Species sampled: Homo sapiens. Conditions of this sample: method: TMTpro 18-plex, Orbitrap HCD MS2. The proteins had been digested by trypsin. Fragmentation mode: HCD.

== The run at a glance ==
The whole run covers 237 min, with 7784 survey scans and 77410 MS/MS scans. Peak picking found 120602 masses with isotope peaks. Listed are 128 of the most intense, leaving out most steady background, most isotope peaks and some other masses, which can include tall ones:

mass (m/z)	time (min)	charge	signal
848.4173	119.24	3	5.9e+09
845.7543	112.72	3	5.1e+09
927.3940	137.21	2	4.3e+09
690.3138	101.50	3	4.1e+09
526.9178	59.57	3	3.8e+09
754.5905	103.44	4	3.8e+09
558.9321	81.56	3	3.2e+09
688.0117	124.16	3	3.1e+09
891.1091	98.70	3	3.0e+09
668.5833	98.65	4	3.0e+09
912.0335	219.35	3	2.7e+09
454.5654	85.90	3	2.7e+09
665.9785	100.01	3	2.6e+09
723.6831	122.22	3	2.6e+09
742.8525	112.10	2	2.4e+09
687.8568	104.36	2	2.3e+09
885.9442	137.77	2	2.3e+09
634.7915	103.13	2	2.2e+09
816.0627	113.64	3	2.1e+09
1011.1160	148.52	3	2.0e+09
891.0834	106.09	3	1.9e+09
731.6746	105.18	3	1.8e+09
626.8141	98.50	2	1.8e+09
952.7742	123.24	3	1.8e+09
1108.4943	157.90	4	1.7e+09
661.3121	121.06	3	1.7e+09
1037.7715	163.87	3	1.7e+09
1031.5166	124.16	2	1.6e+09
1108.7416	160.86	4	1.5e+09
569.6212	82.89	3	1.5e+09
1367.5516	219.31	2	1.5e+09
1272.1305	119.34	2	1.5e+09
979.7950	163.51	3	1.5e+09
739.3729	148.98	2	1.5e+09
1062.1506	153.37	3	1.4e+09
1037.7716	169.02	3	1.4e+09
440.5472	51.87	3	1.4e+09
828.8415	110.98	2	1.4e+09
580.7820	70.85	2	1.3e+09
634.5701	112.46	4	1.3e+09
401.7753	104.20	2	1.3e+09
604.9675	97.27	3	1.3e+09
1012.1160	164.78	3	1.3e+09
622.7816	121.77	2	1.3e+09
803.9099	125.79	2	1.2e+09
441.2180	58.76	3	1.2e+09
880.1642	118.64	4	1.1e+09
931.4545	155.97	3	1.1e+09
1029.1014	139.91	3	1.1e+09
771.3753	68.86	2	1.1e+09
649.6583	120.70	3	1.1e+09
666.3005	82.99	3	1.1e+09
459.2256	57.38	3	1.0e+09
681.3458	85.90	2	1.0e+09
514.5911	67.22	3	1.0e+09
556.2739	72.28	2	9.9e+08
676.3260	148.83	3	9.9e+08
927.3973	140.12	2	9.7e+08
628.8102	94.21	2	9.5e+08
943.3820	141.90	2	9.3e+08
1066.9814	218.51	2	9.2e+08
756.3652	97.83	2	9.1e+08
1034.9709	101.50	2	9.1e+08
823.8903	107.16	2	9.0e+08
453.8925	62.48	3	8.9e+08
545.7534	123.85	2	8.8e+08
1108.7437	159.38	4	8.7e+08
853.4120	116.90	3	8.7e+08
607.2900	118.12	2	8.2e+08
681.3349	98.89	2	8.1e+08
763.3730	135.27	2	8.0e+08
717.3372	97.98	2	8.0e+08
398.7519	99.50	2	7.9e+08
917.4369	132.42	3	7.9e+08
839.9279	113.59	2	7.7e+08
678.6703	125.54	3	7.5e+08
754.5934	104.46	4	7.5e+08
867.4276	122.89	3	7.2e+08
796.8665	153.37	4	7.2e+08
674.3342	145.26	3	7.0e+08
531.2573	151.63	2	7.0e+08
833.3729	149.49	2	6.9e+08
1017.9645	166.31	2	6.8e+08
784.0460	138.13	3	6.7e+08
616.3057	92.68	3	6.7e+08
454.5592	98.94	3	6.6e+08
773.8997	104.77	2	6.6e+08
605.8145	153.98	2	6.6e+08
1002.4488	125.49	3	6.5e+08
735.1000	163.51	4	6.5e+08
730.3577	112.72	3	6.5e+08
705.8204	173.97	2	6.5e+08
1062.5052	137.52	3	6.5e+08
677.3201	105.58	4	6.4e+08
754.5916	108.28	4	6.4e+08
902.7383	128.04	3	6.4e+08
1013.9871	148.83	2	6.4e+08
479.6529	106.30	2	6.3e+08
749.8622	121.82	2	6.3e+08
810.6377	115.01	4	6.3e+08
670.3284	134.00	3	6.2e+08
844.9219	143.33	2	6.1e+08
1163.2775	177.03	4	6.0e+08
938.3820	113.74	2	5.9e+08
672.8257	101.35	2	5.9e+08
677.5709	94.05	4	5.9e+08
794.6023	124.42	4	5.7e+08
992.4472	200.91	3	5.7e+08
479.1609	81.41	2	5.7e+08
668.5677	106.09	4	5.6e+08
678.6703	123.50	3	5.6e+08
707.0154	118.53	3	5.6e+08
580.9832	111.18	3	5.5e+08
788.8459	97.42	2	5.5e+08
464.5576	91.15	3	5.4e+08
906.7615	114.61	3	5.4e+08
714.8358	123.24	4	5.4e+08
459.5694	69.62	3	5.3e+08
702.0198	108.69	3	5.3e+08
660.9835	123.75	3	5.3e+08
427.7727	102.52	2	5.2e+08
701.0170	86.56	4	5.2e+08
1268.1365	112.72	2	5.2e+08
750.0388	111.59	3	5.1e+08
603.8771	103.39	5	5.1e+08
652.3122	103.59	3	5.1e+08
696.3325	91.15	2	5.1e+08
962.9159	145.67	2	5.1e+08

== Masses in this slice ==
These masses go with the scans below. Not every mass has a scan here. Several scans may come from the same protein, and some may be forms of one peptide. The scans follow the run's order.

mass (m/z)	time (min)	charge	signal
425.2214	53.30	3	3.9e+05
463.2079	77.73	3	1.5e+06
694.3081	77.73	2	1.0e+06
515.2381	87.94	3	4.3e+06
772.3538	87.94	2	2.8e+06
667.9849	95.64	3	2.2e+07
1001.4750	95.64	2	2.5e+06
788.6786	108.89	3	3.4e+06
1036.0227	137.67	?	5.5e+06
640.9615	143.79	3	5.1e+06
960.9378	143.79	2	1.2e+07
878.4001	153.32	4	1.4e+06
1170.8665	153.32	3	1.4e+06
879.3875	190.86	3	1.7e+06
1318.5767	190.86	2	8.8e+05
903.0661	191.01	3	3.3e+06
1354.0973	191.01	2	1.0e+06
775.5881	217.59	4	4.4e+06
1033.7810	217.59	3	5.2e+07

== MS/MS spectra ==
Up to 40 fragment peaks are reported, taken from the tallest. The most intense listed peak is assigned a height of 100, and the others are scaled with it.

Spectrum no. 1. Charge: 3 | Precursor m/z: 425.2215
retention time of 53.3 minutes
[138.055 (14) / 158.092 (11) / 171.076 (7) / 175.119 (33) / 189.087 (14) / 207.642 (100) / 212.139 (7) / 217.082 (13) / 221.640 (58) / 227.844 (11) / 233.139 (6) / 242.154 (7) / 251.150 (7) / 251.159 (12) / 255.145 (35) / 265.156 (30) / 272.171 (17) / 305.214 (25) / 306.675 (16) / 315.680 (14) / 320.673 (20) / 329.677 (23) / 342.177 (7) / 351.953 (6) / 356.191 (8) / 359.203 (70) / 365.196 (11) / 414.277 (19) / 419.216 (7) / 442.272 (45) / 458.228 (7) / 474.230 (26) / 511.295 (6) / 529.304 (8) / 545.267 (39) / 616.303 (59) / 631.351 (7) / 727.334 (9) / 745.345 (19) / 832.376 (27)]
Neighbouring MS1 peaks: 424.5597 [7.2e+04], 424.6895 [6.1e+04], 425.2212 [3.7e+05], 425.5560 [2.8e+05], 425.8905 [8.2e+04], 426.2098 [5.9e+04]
Fragment matches: 175.119 y1, 272.171 y2, 359.203 y3, 474.230 y4, 545.267 y5, 616.303 y6, 745.345 y7, 832.376 y8, 442.272 b1, 221.640 b1++, 529.304 b2, 265.156 b2++, 329.677 b3++, 365.196 b4++, 458.228 b6++, 158.092 y1-NH3, 255.145 y2-NH3, 342.177 y3-NH3, 727.334 y7-H2O, 511.295 b2-H2O, 320.673 b3-H2O++, 356.191 b4-H2O++, 414.277 a1, 419.216 prec-H2O+++, 189.087 int(SE-CO), 217.082 int(SE), 305.214 cleaved tag
Matches:
1. [TMTpro]-HSEAADSPR: 99%

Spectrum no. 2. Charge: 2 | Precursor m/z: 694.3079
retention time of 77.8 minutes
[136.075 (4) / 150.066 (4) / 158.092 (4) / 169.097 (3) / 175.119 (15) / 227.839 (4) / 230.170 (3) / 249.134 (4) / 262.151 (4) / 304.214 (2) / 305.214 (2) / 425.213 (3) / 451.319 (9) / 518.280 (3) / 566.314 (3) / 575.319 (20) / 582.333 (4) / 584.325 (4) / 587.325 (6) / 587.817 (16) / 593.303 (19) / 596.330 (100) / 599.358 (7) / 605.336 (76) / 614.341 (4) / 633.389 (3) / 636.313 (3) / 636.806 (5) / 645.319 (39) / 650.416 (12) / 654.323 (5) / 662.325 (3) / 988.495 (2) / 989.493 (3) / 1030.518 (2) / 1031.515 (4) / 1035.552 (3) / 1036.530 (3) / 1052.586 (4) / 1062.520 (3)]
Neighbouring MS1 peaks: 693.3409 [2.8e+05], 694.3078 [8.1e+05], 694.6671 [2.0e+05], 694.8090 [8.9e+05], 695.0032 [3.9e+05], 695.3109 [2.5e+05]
Fragment matches: 175.119 y1, 262.151 y2, 425.213 y3, 593.303 y5, 158.092 y1-NH3, 662.325 y6-H3PO4, 645.319 prec-H3PO4++, 136.075 imm(Y), 305.214 cleaved tag
Matches:
1. [TMTpro]-S[Phospho]RS[Phospho]PAYSR: 99%

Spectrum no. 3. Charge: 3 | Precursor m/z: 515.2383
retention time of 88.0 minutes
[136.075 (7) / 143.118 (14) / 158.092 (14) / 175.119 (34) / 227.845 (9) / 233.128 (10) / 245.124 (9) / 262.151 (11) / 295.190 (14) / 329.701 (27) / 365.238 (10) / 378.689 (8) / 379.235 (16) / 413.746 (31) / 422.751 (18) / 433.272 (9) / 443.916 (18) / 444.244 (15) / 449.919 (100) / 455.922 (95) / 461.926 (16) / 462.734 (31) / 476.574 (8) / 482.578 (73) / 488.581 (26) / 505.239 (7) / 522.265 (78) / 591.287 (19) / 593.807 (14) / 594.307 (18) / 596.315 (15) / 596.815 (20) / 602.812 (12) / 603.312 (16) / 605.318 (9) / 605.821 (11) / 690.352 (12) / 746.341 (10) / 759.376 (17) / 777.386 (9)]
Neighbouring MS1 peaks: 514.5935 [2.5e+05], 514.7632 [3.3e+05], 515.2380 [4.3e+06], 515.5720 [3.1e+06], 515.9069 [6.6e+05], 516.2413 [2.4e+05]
Fragment matches: 175.119 y1, 262.151 y2, 522.265 y4, 433.272 b1, 295.190 b2++, 378.689 b3++, 158.092 y1-NH3, 245.124 y2-NH3, 505.239 y4-NH3, 591.287 y5-H3PO4, 690.352 y6-H3PO4, 329.701 b3-H3PO4++, 379.235 b4-H3PO4++, 462.734 b5-H3PO4++, 482.578 prec-H3PO4+++, 136.075 imm(Y)
Matches:
1. [TMTpro]-QRS[Phospho]VS[Phospho]PYSR: 99%

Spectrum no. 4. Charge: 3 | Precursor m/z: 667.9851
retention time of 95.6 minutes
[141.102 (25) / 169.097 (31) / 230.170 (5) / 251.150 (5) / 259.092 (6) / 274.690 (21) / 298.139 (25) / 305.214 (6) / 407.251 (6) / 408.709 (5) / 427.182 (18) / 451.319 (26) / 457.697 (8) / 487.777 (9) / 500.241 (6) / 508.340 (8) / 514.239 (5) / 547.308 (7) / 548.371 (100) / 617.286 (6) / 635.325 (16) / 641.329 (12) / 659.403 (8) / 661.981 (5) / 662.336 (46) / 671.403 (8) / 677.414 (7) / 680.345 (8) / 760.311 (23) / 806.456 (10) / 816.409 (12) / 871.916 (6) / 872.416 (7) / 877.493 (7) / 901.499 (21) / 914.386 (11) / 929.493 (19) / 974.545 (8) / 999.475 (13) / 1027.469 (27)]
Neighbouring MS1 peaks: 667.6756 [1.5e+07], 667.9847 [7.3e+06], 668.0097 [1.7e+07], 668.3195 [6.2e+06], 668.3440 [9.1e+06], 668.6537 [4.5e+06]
Fragment matches: 451.319 y1, 508.340 y2, 671.403 y3, 617.286 b8-H3PO4++, 635.325 prec-H3PO4+++, 661.981 prec-H2O+++, 305.214 cleaved tag
Matches:
1. [TMTpro]-RSNEET[Phospho]DDYGK[TMTpro]: 65%
2. [TMTpro]-RS[Phospho]NEETDDYGK[TMTpro]: 25%

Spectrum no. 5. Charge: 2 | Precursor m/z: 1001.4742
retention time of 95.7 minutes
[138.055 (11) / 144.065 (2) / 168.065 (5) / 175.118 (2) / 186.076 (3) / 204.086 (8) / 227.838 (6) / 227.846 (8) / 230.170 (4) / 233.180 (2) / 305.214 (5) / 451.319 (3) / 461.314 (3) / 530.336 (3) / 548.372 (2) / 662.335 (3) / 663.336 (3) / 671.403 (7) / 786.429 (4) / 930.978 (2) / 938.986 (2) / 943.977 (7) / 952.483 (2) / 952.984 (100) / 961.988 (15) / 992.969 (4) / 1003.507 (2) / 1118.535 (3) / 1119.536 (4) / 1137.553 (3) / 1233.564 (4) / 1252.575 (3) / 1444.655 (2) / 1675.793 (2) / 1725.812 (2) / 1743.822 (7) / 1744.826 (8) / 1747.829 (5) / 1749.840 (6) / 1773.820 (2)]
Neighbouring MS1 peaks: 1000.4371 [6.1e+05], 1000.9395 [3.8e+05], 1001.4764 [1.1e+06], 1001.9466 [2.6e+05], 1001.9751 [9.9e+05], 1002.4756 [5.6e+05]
Fragment matches: 451.319 y1, 671.403 y3, 786.429 y4, 461.314 b1, 530.336 b2-H3PO4, 1003.507 b6-H3PO4, 1118.535 b7-H3PO4, 1233.564 b8-H3PO4, 952.483 prec-H3PO4++, 992.969 prec-NH3++, 305.214 cleaved tag, 1119.536 b7-H3PO4 iso1
Matches:
1. [TMTpro]-RS[Phospho]NEETDDYGK[TMTpro]: 65%
2. [TMTpro]-RSNEET[Phospho]DDYGK[TMTpro]: 25%

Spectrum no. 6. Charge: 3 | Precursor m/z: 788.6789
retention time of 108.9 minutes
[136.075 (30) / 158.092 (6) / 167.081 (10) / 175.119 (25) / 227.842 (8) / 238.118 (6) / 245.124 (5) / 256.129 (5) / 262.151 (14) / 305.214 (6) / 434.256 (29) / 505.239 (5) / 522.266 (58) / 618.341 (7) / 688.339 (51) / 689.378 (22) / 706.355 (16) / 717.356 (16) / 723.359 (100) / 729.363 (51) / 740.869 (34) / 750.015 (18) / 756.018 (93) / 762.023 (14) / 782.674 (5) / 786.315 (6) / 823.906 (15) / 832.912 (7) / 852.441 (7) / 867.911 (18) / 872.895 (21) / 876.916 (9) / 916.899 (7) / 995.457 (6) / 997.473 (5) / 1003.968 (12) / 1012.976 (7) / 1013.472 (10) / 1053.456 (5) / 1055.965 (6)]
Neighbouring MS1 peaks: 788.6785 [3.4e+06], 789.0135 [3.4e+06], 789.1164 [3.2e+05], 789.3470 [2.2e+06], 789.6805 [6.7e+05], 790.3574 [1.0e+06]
Fragment matches: 175.119 y1, 262.151 y2, 522.266 y4, 786.315 y6, 434.256 b1, 618.341 b3, 689.378 b4, 852.441 b5, 706.355 b10++, 158.092 y1-NH3, 245.124 y2-NH3, 505.239 y4-NH3, 688.339 y6-H3PO4, 916.899 y16-H3PO4++, 740.869 b11-H3PO4++, 872.895 b13-H3PO4++, 756.018 prec-H3PO4+++, 782.674 prec-H2O+++, 238.118 int(PSA-H2O), 256.129 int(PSA), 136.075 imm(Y), 305.214 cleaved tag
Matches:
1. [TMTpro]-EPSAYQSSTRS[Phospho]PS[Phospho]PYSR: 95%

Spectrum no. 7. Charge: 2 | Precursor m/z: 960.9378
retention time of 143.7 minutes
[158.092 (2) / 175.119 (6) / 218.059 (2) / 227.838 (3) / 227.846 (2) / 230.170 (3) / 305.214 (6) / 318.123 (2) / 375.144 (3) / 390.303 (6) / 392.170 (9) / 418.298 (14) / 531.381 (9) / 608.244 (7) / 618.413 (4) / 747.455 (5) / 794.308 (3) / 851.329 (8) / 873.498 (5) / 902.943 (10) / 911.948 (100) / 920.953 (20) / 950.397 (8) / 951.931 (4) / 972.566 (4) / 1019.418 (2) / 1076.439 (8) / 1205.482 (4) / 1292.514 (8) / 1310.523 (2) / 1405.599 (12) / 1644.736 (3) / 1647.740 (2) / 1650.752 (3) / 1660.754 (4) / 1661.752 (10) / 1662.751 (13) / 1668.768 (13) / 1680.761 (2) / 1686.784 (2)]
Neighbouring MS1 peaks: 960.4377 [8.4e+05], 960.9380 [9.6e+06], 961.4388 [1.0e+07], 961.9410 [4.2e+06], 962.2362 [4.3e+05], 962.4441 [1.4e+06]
Fragment matches: 175.119 y1, 392.170 y3, 608.244 y5, 794.308 y7, 851.329 y8, 950.397 y9, 418.298 b1, 531.381 b2, 618.413 b3, 747.455 b4, 158.092 y1-NH3, 318.123 y2-NH3, 375.144 y3-NH3, 1019.418 y10-H3PO4, 1076.439 y11-H3PO4, 1205.482 y12-H3PO4, 1292.514 y13-H3PO4, 1405.599 y14-H3PO4, 873.498 b6-H3PO4, 972.566 b7-H3PO4, 390.303 a1, 911.948 prec-H3PO4++, 951.931 prec-H2O++, 218.059 int(GC[Carbamidomethyl]), 305.214 cleaved tag
Matches:
1. [TMTpro]-LLSEGS[Phospho]VGGESEGC[Carbamidomethyl]R: 99%

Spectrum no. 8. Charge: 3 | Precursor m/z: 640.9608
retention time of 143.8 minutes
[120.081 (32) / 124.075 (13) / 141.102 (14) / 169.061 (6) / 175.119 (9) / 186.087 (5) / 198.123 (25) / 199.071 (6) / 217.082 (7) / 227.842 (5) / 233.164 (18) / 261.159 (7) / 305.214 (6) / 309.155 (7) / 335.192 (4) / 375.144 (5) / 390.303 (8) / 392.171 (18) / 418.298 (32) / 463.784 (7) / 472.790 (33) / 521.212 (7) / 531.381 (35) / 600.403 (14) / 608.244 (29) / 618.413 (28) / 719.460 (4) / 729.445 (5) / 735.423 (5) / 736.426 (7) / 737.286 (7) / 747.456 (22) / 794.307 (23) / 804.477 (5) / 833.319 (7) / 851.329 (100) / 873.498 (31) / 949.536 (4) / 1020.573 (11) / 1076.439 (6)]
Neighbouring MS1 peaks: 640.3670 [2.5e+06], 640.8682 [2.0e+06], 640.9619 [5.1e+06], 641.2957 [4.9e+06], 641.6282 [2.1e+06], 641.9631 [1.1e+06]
The same neutral mass as scan 7, at another charge and at about the same time. The peaks in common include scan 7's b2, b3, b4, y1, y3, y5, y7 and y8.
Fragment matches: 175.119 y1, 392.171 y3, 521.212 y4, 608.244 y5, 737.286 y6, 794.307 y7, 851.329 y8, 418.298 b1, 531.381 b2, 618.413 b3, 747.456 b4, 804.477 b5, 375.144 y3-NH3, 833.319 y8-H2O, 1076.439 y11-H3PO4, 600.403 b3-H2O, 729.445 b4-H2O, 873.498 b6-H3PO4, 390.303 a1, 719.460 a4, 199.071 int(SE-H2O), 217.082 int(SE), 305.214 cleaved tag
Matches:
1. [TMTpro]-LLSEGS[Phospho]VGGESEGC[Carbamidomethyl]R: 99%

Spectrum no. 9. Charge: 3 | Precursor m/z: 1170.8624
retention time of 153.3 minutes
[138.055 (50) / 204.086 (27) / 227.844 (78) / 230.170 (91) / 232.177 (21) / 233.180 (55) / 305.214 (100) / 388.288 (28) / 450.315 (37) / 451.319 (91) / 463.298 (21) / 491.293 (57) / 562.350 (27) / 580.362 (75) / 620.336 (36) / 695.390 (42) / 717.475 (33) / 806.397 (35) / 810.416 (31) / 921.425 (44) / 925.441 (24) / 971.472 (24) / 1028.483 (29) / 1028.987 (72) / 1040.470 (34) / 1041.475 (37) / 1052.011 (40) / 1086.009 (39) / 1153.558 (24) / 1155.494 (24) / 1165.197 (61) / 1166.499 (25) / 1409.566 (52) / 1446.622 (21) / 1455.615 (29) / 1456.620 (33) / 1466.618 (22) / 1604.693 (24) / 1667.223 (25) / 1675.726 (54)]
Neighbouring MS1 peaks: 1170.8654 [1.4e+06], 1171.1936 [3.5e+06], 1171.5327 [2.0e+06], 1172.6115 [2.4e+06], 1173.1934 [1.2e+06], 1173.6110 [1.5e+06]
Fragment matches: 451.319 y1, 580.362 y2, 695.390 y3, 810.416 y4, 925.441 y5, 1040.470 y6, 1155.494 y7, 1455.615 y9, 491.293 b1, 620.336 b2, 806.397 b4, 921.425 b5, 1409.566 b9, 1028.483 b12++, 562.350 y2-H2O, 463.298 a1, 305.214 cleaved tag, 1041.475 y6 iso1, 1456.620 y9 iso1
Matches:
1. [TMTpro]-WEGEDEDEDVK[TMTpro]DNWDDDDDEK[TMTpro]: 99%

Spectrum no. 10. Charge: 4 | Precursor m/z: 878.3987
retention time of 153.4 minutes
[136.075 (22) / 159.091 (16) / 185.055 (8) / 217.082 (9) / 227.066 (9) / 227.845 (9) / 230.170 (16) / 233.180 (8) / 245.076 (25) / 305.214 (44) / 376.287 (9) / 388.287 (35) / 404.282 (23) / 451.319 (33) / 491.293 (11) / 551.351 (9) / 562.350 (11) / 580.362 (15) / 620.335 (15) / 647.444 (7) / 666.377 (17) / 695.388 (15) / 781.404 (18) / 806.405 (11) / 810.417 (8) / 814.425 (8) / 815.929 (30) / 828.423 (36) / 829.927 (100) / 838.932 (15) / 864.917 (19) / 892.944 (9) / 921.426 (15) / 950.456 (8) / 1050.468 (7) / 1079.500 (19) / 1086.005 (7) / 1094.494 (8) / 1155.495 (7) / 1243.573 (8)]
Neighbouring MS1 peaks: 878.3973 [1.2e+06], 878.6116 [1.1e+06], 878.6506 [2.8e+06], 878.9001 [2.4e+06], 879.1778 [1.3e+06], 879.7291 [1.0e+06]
The same neutral mass as scan 9, at another charge and at about the same time. The peaks in common include scan 9's b2, b4, b5, y1, y2, y3, y4 and y7.
Fragment matches: 451.319 y1, 580.362 y2, 695.388 y3, 810.417 y4, 1155.495 y7, 491.293 b1, 620.335 b2, 806.405 b4, 921.426 b5, 1050.468 b6, 562.350 y2-H2O, 159.091 imm(W), 305.214 cleaved tag
Matches:
1. [TMTpro]-WEGEDEDEDVK[TMTpro]DNWDDDDDEK[TMTpro]: 99%

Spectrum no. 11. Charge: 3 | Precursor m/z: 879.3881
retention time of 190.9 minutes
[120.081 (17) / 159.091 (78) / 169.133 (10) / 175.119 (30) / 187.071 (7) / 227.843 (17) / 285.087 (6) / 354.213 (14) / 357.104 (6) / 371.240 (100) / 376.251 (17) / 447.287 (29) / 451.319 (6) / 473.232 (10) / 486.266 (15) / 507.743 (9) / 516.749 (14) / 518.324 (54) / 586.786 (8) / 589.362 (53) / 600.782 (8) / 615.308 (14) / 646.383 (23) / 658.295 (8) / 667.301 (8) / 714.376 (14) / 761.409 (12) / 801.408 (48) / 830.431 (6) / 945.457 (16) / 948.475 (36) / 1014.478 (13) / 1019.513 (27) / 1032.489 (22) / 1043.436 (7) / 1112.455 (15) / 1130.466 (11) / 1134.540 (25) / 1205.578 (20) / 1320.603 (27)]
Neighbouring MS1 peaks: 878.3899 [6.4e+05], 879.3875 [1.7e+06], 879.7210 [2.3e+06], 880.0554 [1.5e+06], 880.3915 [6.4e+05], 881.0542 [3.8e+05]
Fragment matches: 175.119 y1, 371.240 y3, 486.266 y4, 615.308 y5, 714.376 y6, 801.408 y7, 948.475 y8, 1019.513 y9, 1134.540 y10, 1205.578 y11, 1320.603 y12, 376.251 b1, 447.287 b2, 518.324 b3, 589.362 b4, 646.383 b5, 761.409 b6, 1043.436 b8, 1130.466 b9, 354.213 y3-NH3, 830.431 b7-H3PO4, 945.457 b8-H3PO4, 1032.489 b9-H3PO4, 1112.455 b9-H2O, 187.071 int(DA), 120.081 imm(F), 159.091 imm(W)
Matches:
1. [TMTpro]-AAAAGDS[Phospho]DSWDADAFSVEDPVR: 99%

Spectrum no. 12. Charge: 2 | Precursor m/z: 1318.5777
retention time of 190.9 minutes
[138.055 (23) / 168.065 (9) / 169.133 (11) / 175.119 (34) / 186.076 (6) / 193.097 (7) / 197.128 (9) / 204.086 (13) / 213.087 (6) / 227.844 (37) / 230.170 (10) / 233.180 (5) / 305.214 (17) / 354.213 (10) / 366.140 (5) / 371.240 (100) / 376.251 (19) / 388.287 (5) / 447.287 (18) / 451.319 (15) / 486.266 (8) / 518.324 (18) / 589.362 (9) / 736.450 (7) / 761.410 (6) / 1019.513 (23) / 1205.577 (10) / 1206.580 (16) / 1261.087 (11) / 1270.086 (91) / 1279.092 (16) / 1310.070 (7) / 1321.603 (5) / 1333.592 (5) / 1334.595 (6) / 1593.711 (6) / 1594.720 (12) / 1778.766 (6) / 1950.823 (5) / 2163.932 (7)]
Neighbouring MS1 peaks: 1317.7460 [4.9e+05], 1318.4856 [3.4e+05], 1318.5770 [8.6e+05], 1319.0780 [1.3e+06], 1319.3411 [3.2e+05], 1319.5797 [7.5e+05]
Same neutral mass as scan 11, at another charge and at about the same time. The peaks in common include scan 11's b3, b4, b6, y1, y3, y4, y9 and y11.
Fragment matches: 175.119 y1, 371.240 y3, 486.266 y4, 1019.513 y9, 1205.577 y11, 1593.711 y14, 376.251 b1, 447.287 b2, 518.324 b3, 589.362 b4, 761.410 b6, 354.213 y3-NH3, 1333.592 b11-H3PO4, 1310.070 prec-NH3++, 169.133 int(PV-CO), 197.128 int(PV), 213.087 int(DP), 305.214 cleaved tag, 1334.595 b11-H3PO4 iso1
Matches:
1. [TMTpro]-AAAAGDS[Phospho]DSWDADAFSVEDPVR: 98%

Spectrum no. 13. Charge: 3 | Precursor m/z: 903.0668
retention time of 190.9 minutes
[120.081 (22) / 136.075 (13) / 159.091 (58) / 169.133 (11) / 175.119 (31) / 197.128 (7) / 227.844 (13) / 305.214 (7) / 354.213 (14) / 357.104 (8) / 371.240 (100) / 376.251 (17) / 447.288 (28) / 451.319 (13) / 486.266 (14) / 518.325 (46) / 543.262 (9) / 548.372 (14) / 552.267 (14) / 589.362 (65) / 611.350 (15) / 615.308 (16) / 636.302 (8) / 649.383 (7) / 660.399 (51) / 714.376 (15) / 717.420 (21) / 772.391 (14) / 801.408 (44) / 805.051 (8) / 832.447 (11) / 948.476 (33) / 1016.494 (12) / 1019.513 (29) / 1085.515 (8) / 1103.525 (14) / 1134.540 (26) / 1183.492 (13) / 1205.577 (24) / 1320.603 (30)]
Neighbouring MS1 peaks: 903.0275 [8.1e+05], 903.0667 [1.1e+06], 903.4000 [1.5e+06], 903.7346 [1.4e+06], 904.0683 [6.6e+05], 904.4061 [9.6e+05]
Against scan 11, the neutral mass is about 71.04 Da heavier. Recurring here: that scan's y5, y6, y7, y8, y9, y10, y11 and y12. Moved by the same mass: scan 11's b5 to 717.420 (b6 here), b6 to 832.447 (b7 here).
Fragment matches: 175.119 y1, 371.240 y3, 486.266 y4, 615.308 y5, 714.376 y6, 801.408 y7, 948.476 y8, 1019.513 y9, 1134.540 y10, 1205.577 y11, 1320.603 y12, 376.251 b1, 447.288 b2, 518.325 b3, 589.362 b4, 660.399 b5, 717.420 b6, 832.447 b7, 354.213 y3-NH3, 1016.494 b9-H3PO4, 1103.525 b10-H3PO4, 1183.492 b10-H2O, 169.133 int(PV-CO), 197.128 int(PV), 120.081 imm(F), 159.091 imm(W), 305.214 cleaved tag
Matches:
1. [TMTpro]-AAAAAGDS[Phospho]DSWDADAFSVEDPVR: 90%
2. [TMTpro]-AAAAAGDSDS[Phospho]WDADAFSVEDPVR: 5%

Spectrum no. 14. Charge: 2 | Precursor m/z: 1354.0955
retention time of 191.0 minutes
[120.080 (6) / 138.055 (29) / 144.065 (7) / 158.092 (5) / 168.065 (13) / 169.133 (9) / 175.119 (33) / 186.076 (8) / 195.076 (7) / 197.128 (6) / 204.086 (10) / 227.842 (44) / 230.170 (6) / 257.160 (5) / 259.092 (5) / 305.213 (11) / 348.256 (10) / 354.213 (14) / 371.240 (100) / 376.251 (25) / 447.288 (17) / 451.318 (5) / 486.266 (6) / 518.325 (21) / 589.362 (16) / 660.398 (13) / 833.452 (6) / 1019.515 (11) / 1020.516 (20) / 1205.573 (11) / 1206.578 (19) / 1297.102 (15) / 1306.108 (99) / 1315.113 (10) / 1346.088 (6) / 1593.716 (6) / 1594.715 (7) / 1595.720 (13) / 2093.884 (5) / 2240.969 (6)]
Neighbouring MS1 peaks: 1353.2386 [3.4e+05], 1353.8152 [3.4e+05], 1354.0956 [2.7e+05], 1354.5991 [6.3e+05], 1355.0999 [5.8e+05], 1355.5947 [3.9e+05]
The same neutral mass as scan 13, in a different charge state and at about the same time. Shared peaks include that scan's b3, b4, b5, y1, y3, y4, y9 and y11.
Fragment matches: 175.119 y1, 371.240 y3, 486.266 y4, 1019.515 y9, 1205.573 y11, 1593.716 y14, 376.251 b1, 447.288 b2, 518.325 b3, 589.362 b4, 660.398 b5, 158.092 y1-NH3, 257.160 y2-NH3, 354.213 y3-NH3, 348.256 a1, 169.133 int(PV-CO), 197.128 int(PV), 120.080 imm(F), 305.213 cleaved tag, 1594.715 y14 iso1, 1595.720 y14 iso2
Matches:
1. [TMTpro]-AAAAAGDS[Phospho]DSWDADAFSVEDPVR: 98%

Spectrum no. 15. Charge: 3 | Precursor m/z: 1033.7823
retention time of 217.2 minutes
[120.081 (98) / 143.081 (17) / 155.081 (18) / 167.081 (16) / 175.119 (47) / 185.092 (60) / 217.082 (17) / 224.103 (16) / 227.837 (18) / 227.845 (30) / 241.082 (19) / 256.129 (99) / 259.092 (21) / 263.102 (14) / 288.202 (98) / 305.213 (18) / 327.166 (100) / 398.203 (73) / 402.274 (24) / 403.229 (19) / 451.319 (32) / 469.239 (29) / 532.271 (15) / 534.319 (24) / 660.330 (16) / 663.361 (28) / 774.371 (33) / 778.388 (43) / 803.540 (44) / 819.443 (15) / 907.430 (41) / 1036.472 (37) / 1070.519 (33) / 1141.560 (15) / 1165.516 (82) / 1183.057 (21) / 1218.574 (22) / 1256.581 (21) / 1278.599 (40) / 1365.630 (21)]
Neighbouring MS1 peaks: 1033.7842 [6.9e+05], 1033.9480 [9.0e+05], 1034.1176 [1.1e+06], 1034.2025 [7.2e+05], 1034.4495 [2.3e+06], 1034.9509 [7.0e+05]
Fragment matches: 451.319 y1, 803.540 y4, 402.274 y4++, 819.443 y12++, 185.092 b2, 256.129 b3, 327.166 b4, 398.203 b5, 469.239 b6, 167.081 b2-H2O, 143.081 int(AA), 120.081 imm(F), 305.213 cleaved tag
Matches:
1. [Acetyl]-AAAAAAAGDS[Phospho]DS[Phospho]WDADAFSVEDPVRK[TMTpro]: 75%
2. [Acetyl]-AAAAAAAGDSDS[Phospho]WDADAFS[Phospho]VEDPVRK[TMTpro]: 5%
3. [Acetyl]-AAAAAAAGDS[Phospho]DSWDADAFS[Phospho]VEDPVRK[TMTpro]: 5%

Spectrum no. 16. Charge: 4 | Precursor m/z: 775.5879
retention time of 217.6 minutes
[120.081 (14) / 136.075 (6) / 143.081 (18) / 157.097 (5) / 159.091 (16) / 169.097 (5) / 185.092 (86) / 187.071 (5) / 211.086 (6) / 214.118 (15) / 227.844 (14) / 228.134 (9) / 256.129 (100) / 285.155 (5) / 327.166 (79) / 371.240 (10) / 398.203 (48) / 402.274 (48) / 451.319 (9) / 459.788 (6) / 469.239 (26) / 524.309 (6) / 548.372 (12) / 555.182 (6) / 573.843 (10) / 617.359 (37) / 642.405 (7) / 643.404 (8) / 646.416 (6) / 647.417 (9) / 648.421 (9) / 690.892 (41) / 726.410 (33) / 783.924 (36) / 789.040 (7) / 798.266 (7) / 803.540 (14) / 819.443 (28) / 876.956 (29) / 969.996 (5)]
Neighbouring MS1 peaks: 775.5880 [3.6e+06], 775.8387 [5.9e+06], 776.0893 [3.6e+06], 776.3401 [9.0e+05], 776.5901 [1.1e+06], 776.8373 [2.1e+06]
Fragment matches: 451.319 y1, 803.540 y4, 402.274 y4++, 459.788 y5++, 524.309 y6++, 573.843 y7++, 617.359 y8++, 690.892 y9++, 726.410 y10++, 783.924 y11++, 819.443 y12++, 876.956 y13++, 969.996 y14++, 185.092 b2, 256.129 b3, 327.166 b4, 398.203 b5, 469.239 b6, 157.097 a2, 228.134 a3, 143.081 int(AA), 187.071 int(DA), 214.118 int(AAA), 285.155 int(AAAA), 120.081 imm(F), 159.091 imm(W)
Matches:
1. [Acetyl]-AAAAAAAGDS[Phospho]DS[Phospho]WDADAFSVEDPVRK[TMTpro]: 99%

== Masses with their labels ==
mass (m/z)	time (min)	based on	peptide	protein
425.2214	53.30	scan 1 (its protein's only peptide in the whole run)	[TMTpro]-HSEAADSPR	TTF2 (rests on one peptide)
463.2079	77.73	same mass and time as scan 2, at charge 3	[TMTpro]-S[Phospho]RS[Phospho]PAYSR	CDK12
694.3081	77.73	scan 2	[TMTpro]-S[Phospho]RS[Phospho]PAYSR	CDK12
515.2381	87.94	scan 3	[TMTpro]-QRS[Phospho]VS[Phospho]PYSR	CDK12
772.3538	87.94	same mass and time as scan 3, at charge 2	[TMTpro]-QRS[Phospho]VS[Phospho]PYSR	CDK12
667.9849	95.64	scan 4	[TMTpro]-RSNEET[Phospho]DDYGK[TMTpro] (site uncertain)	CDK12
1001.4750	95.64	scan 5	[TMTpro]-RS[Phospho]NEETDDYGK[TMTpro] (site uncertain)	CDK12
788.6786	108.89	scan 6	[TMTpro]-EPSAYQSSTRS[Phospho]PS[Phospho]PYSR	CDK12
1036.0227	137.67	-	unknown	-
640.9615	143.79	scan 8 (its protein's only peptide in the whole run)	[TMTpro]-LLSEGS[Phospho]VGGESEGC[Carbamidomethyl]R	RIPOR2 (rests on one peptide)
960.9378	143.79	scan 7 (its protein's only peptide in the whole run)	[TMTpro]-LLSEGS[Phospho]VGGESEGC[Carbamidomethyl]R	RIPOR2 (rests on one peptide)
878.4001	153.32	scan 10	[TMTpro]-WEGEDEDEDVK[TMTpro]DNWDDDDDEK[TMTpro]	EIF3J
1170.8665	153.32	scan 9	[TMTpro]-WEGEDEDEDVK[TMTpro]DNWDDDDDEK[TMTpro]	EIF3J
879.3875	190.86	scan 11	[TMTpro]-AAAAGDS[Phospho]DSWDADAFSVEDPVR	EIF3J
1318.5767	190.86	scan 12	[TMTpro]-AAAAGDS[Phospho]DSWDADAFSVEDPVR	EIF3J
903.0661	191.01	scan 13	[TMTpro]-AAAAAGDS[Phospho]DSWDADAFSVEDPVR (site uncertain)	EIF3J
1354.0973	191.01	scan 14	[TMTpro]-AAAAAGDS[Phospho]DSWDADAFSVEDPVR	EIF3J
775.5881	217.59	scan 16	[Acetyl]-AAAAAAAGDS[Phospho]DS[Phospho]WDADAFSVEDPVRK[TMTpro]	EIF3J
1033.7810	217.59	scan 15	[Acetyl]-AAAAAAAGDS[Phospho]DS[Phospho]WDADAFSVEDPVRK[TMTpro] (site uncertain)	EIF3J

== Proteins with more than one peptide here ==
- Scans 2, 3, 4, 5 and 6: 4 peptides of Cyclin-dependent kinase 12 (CDK12, Q9NYV4). These scans cover residues 153-163, 281-297, 299-307 and 357-364 of its 1490 residues.
- Scans 9, 10, 11, 12, 13, 14, 15 and 16: 4 peptides of Eukaryotic translation initiation factor 3 subunit J (EIF3J, O75822). These scans cover residues 2-27 and 39-59 of its 258 residues.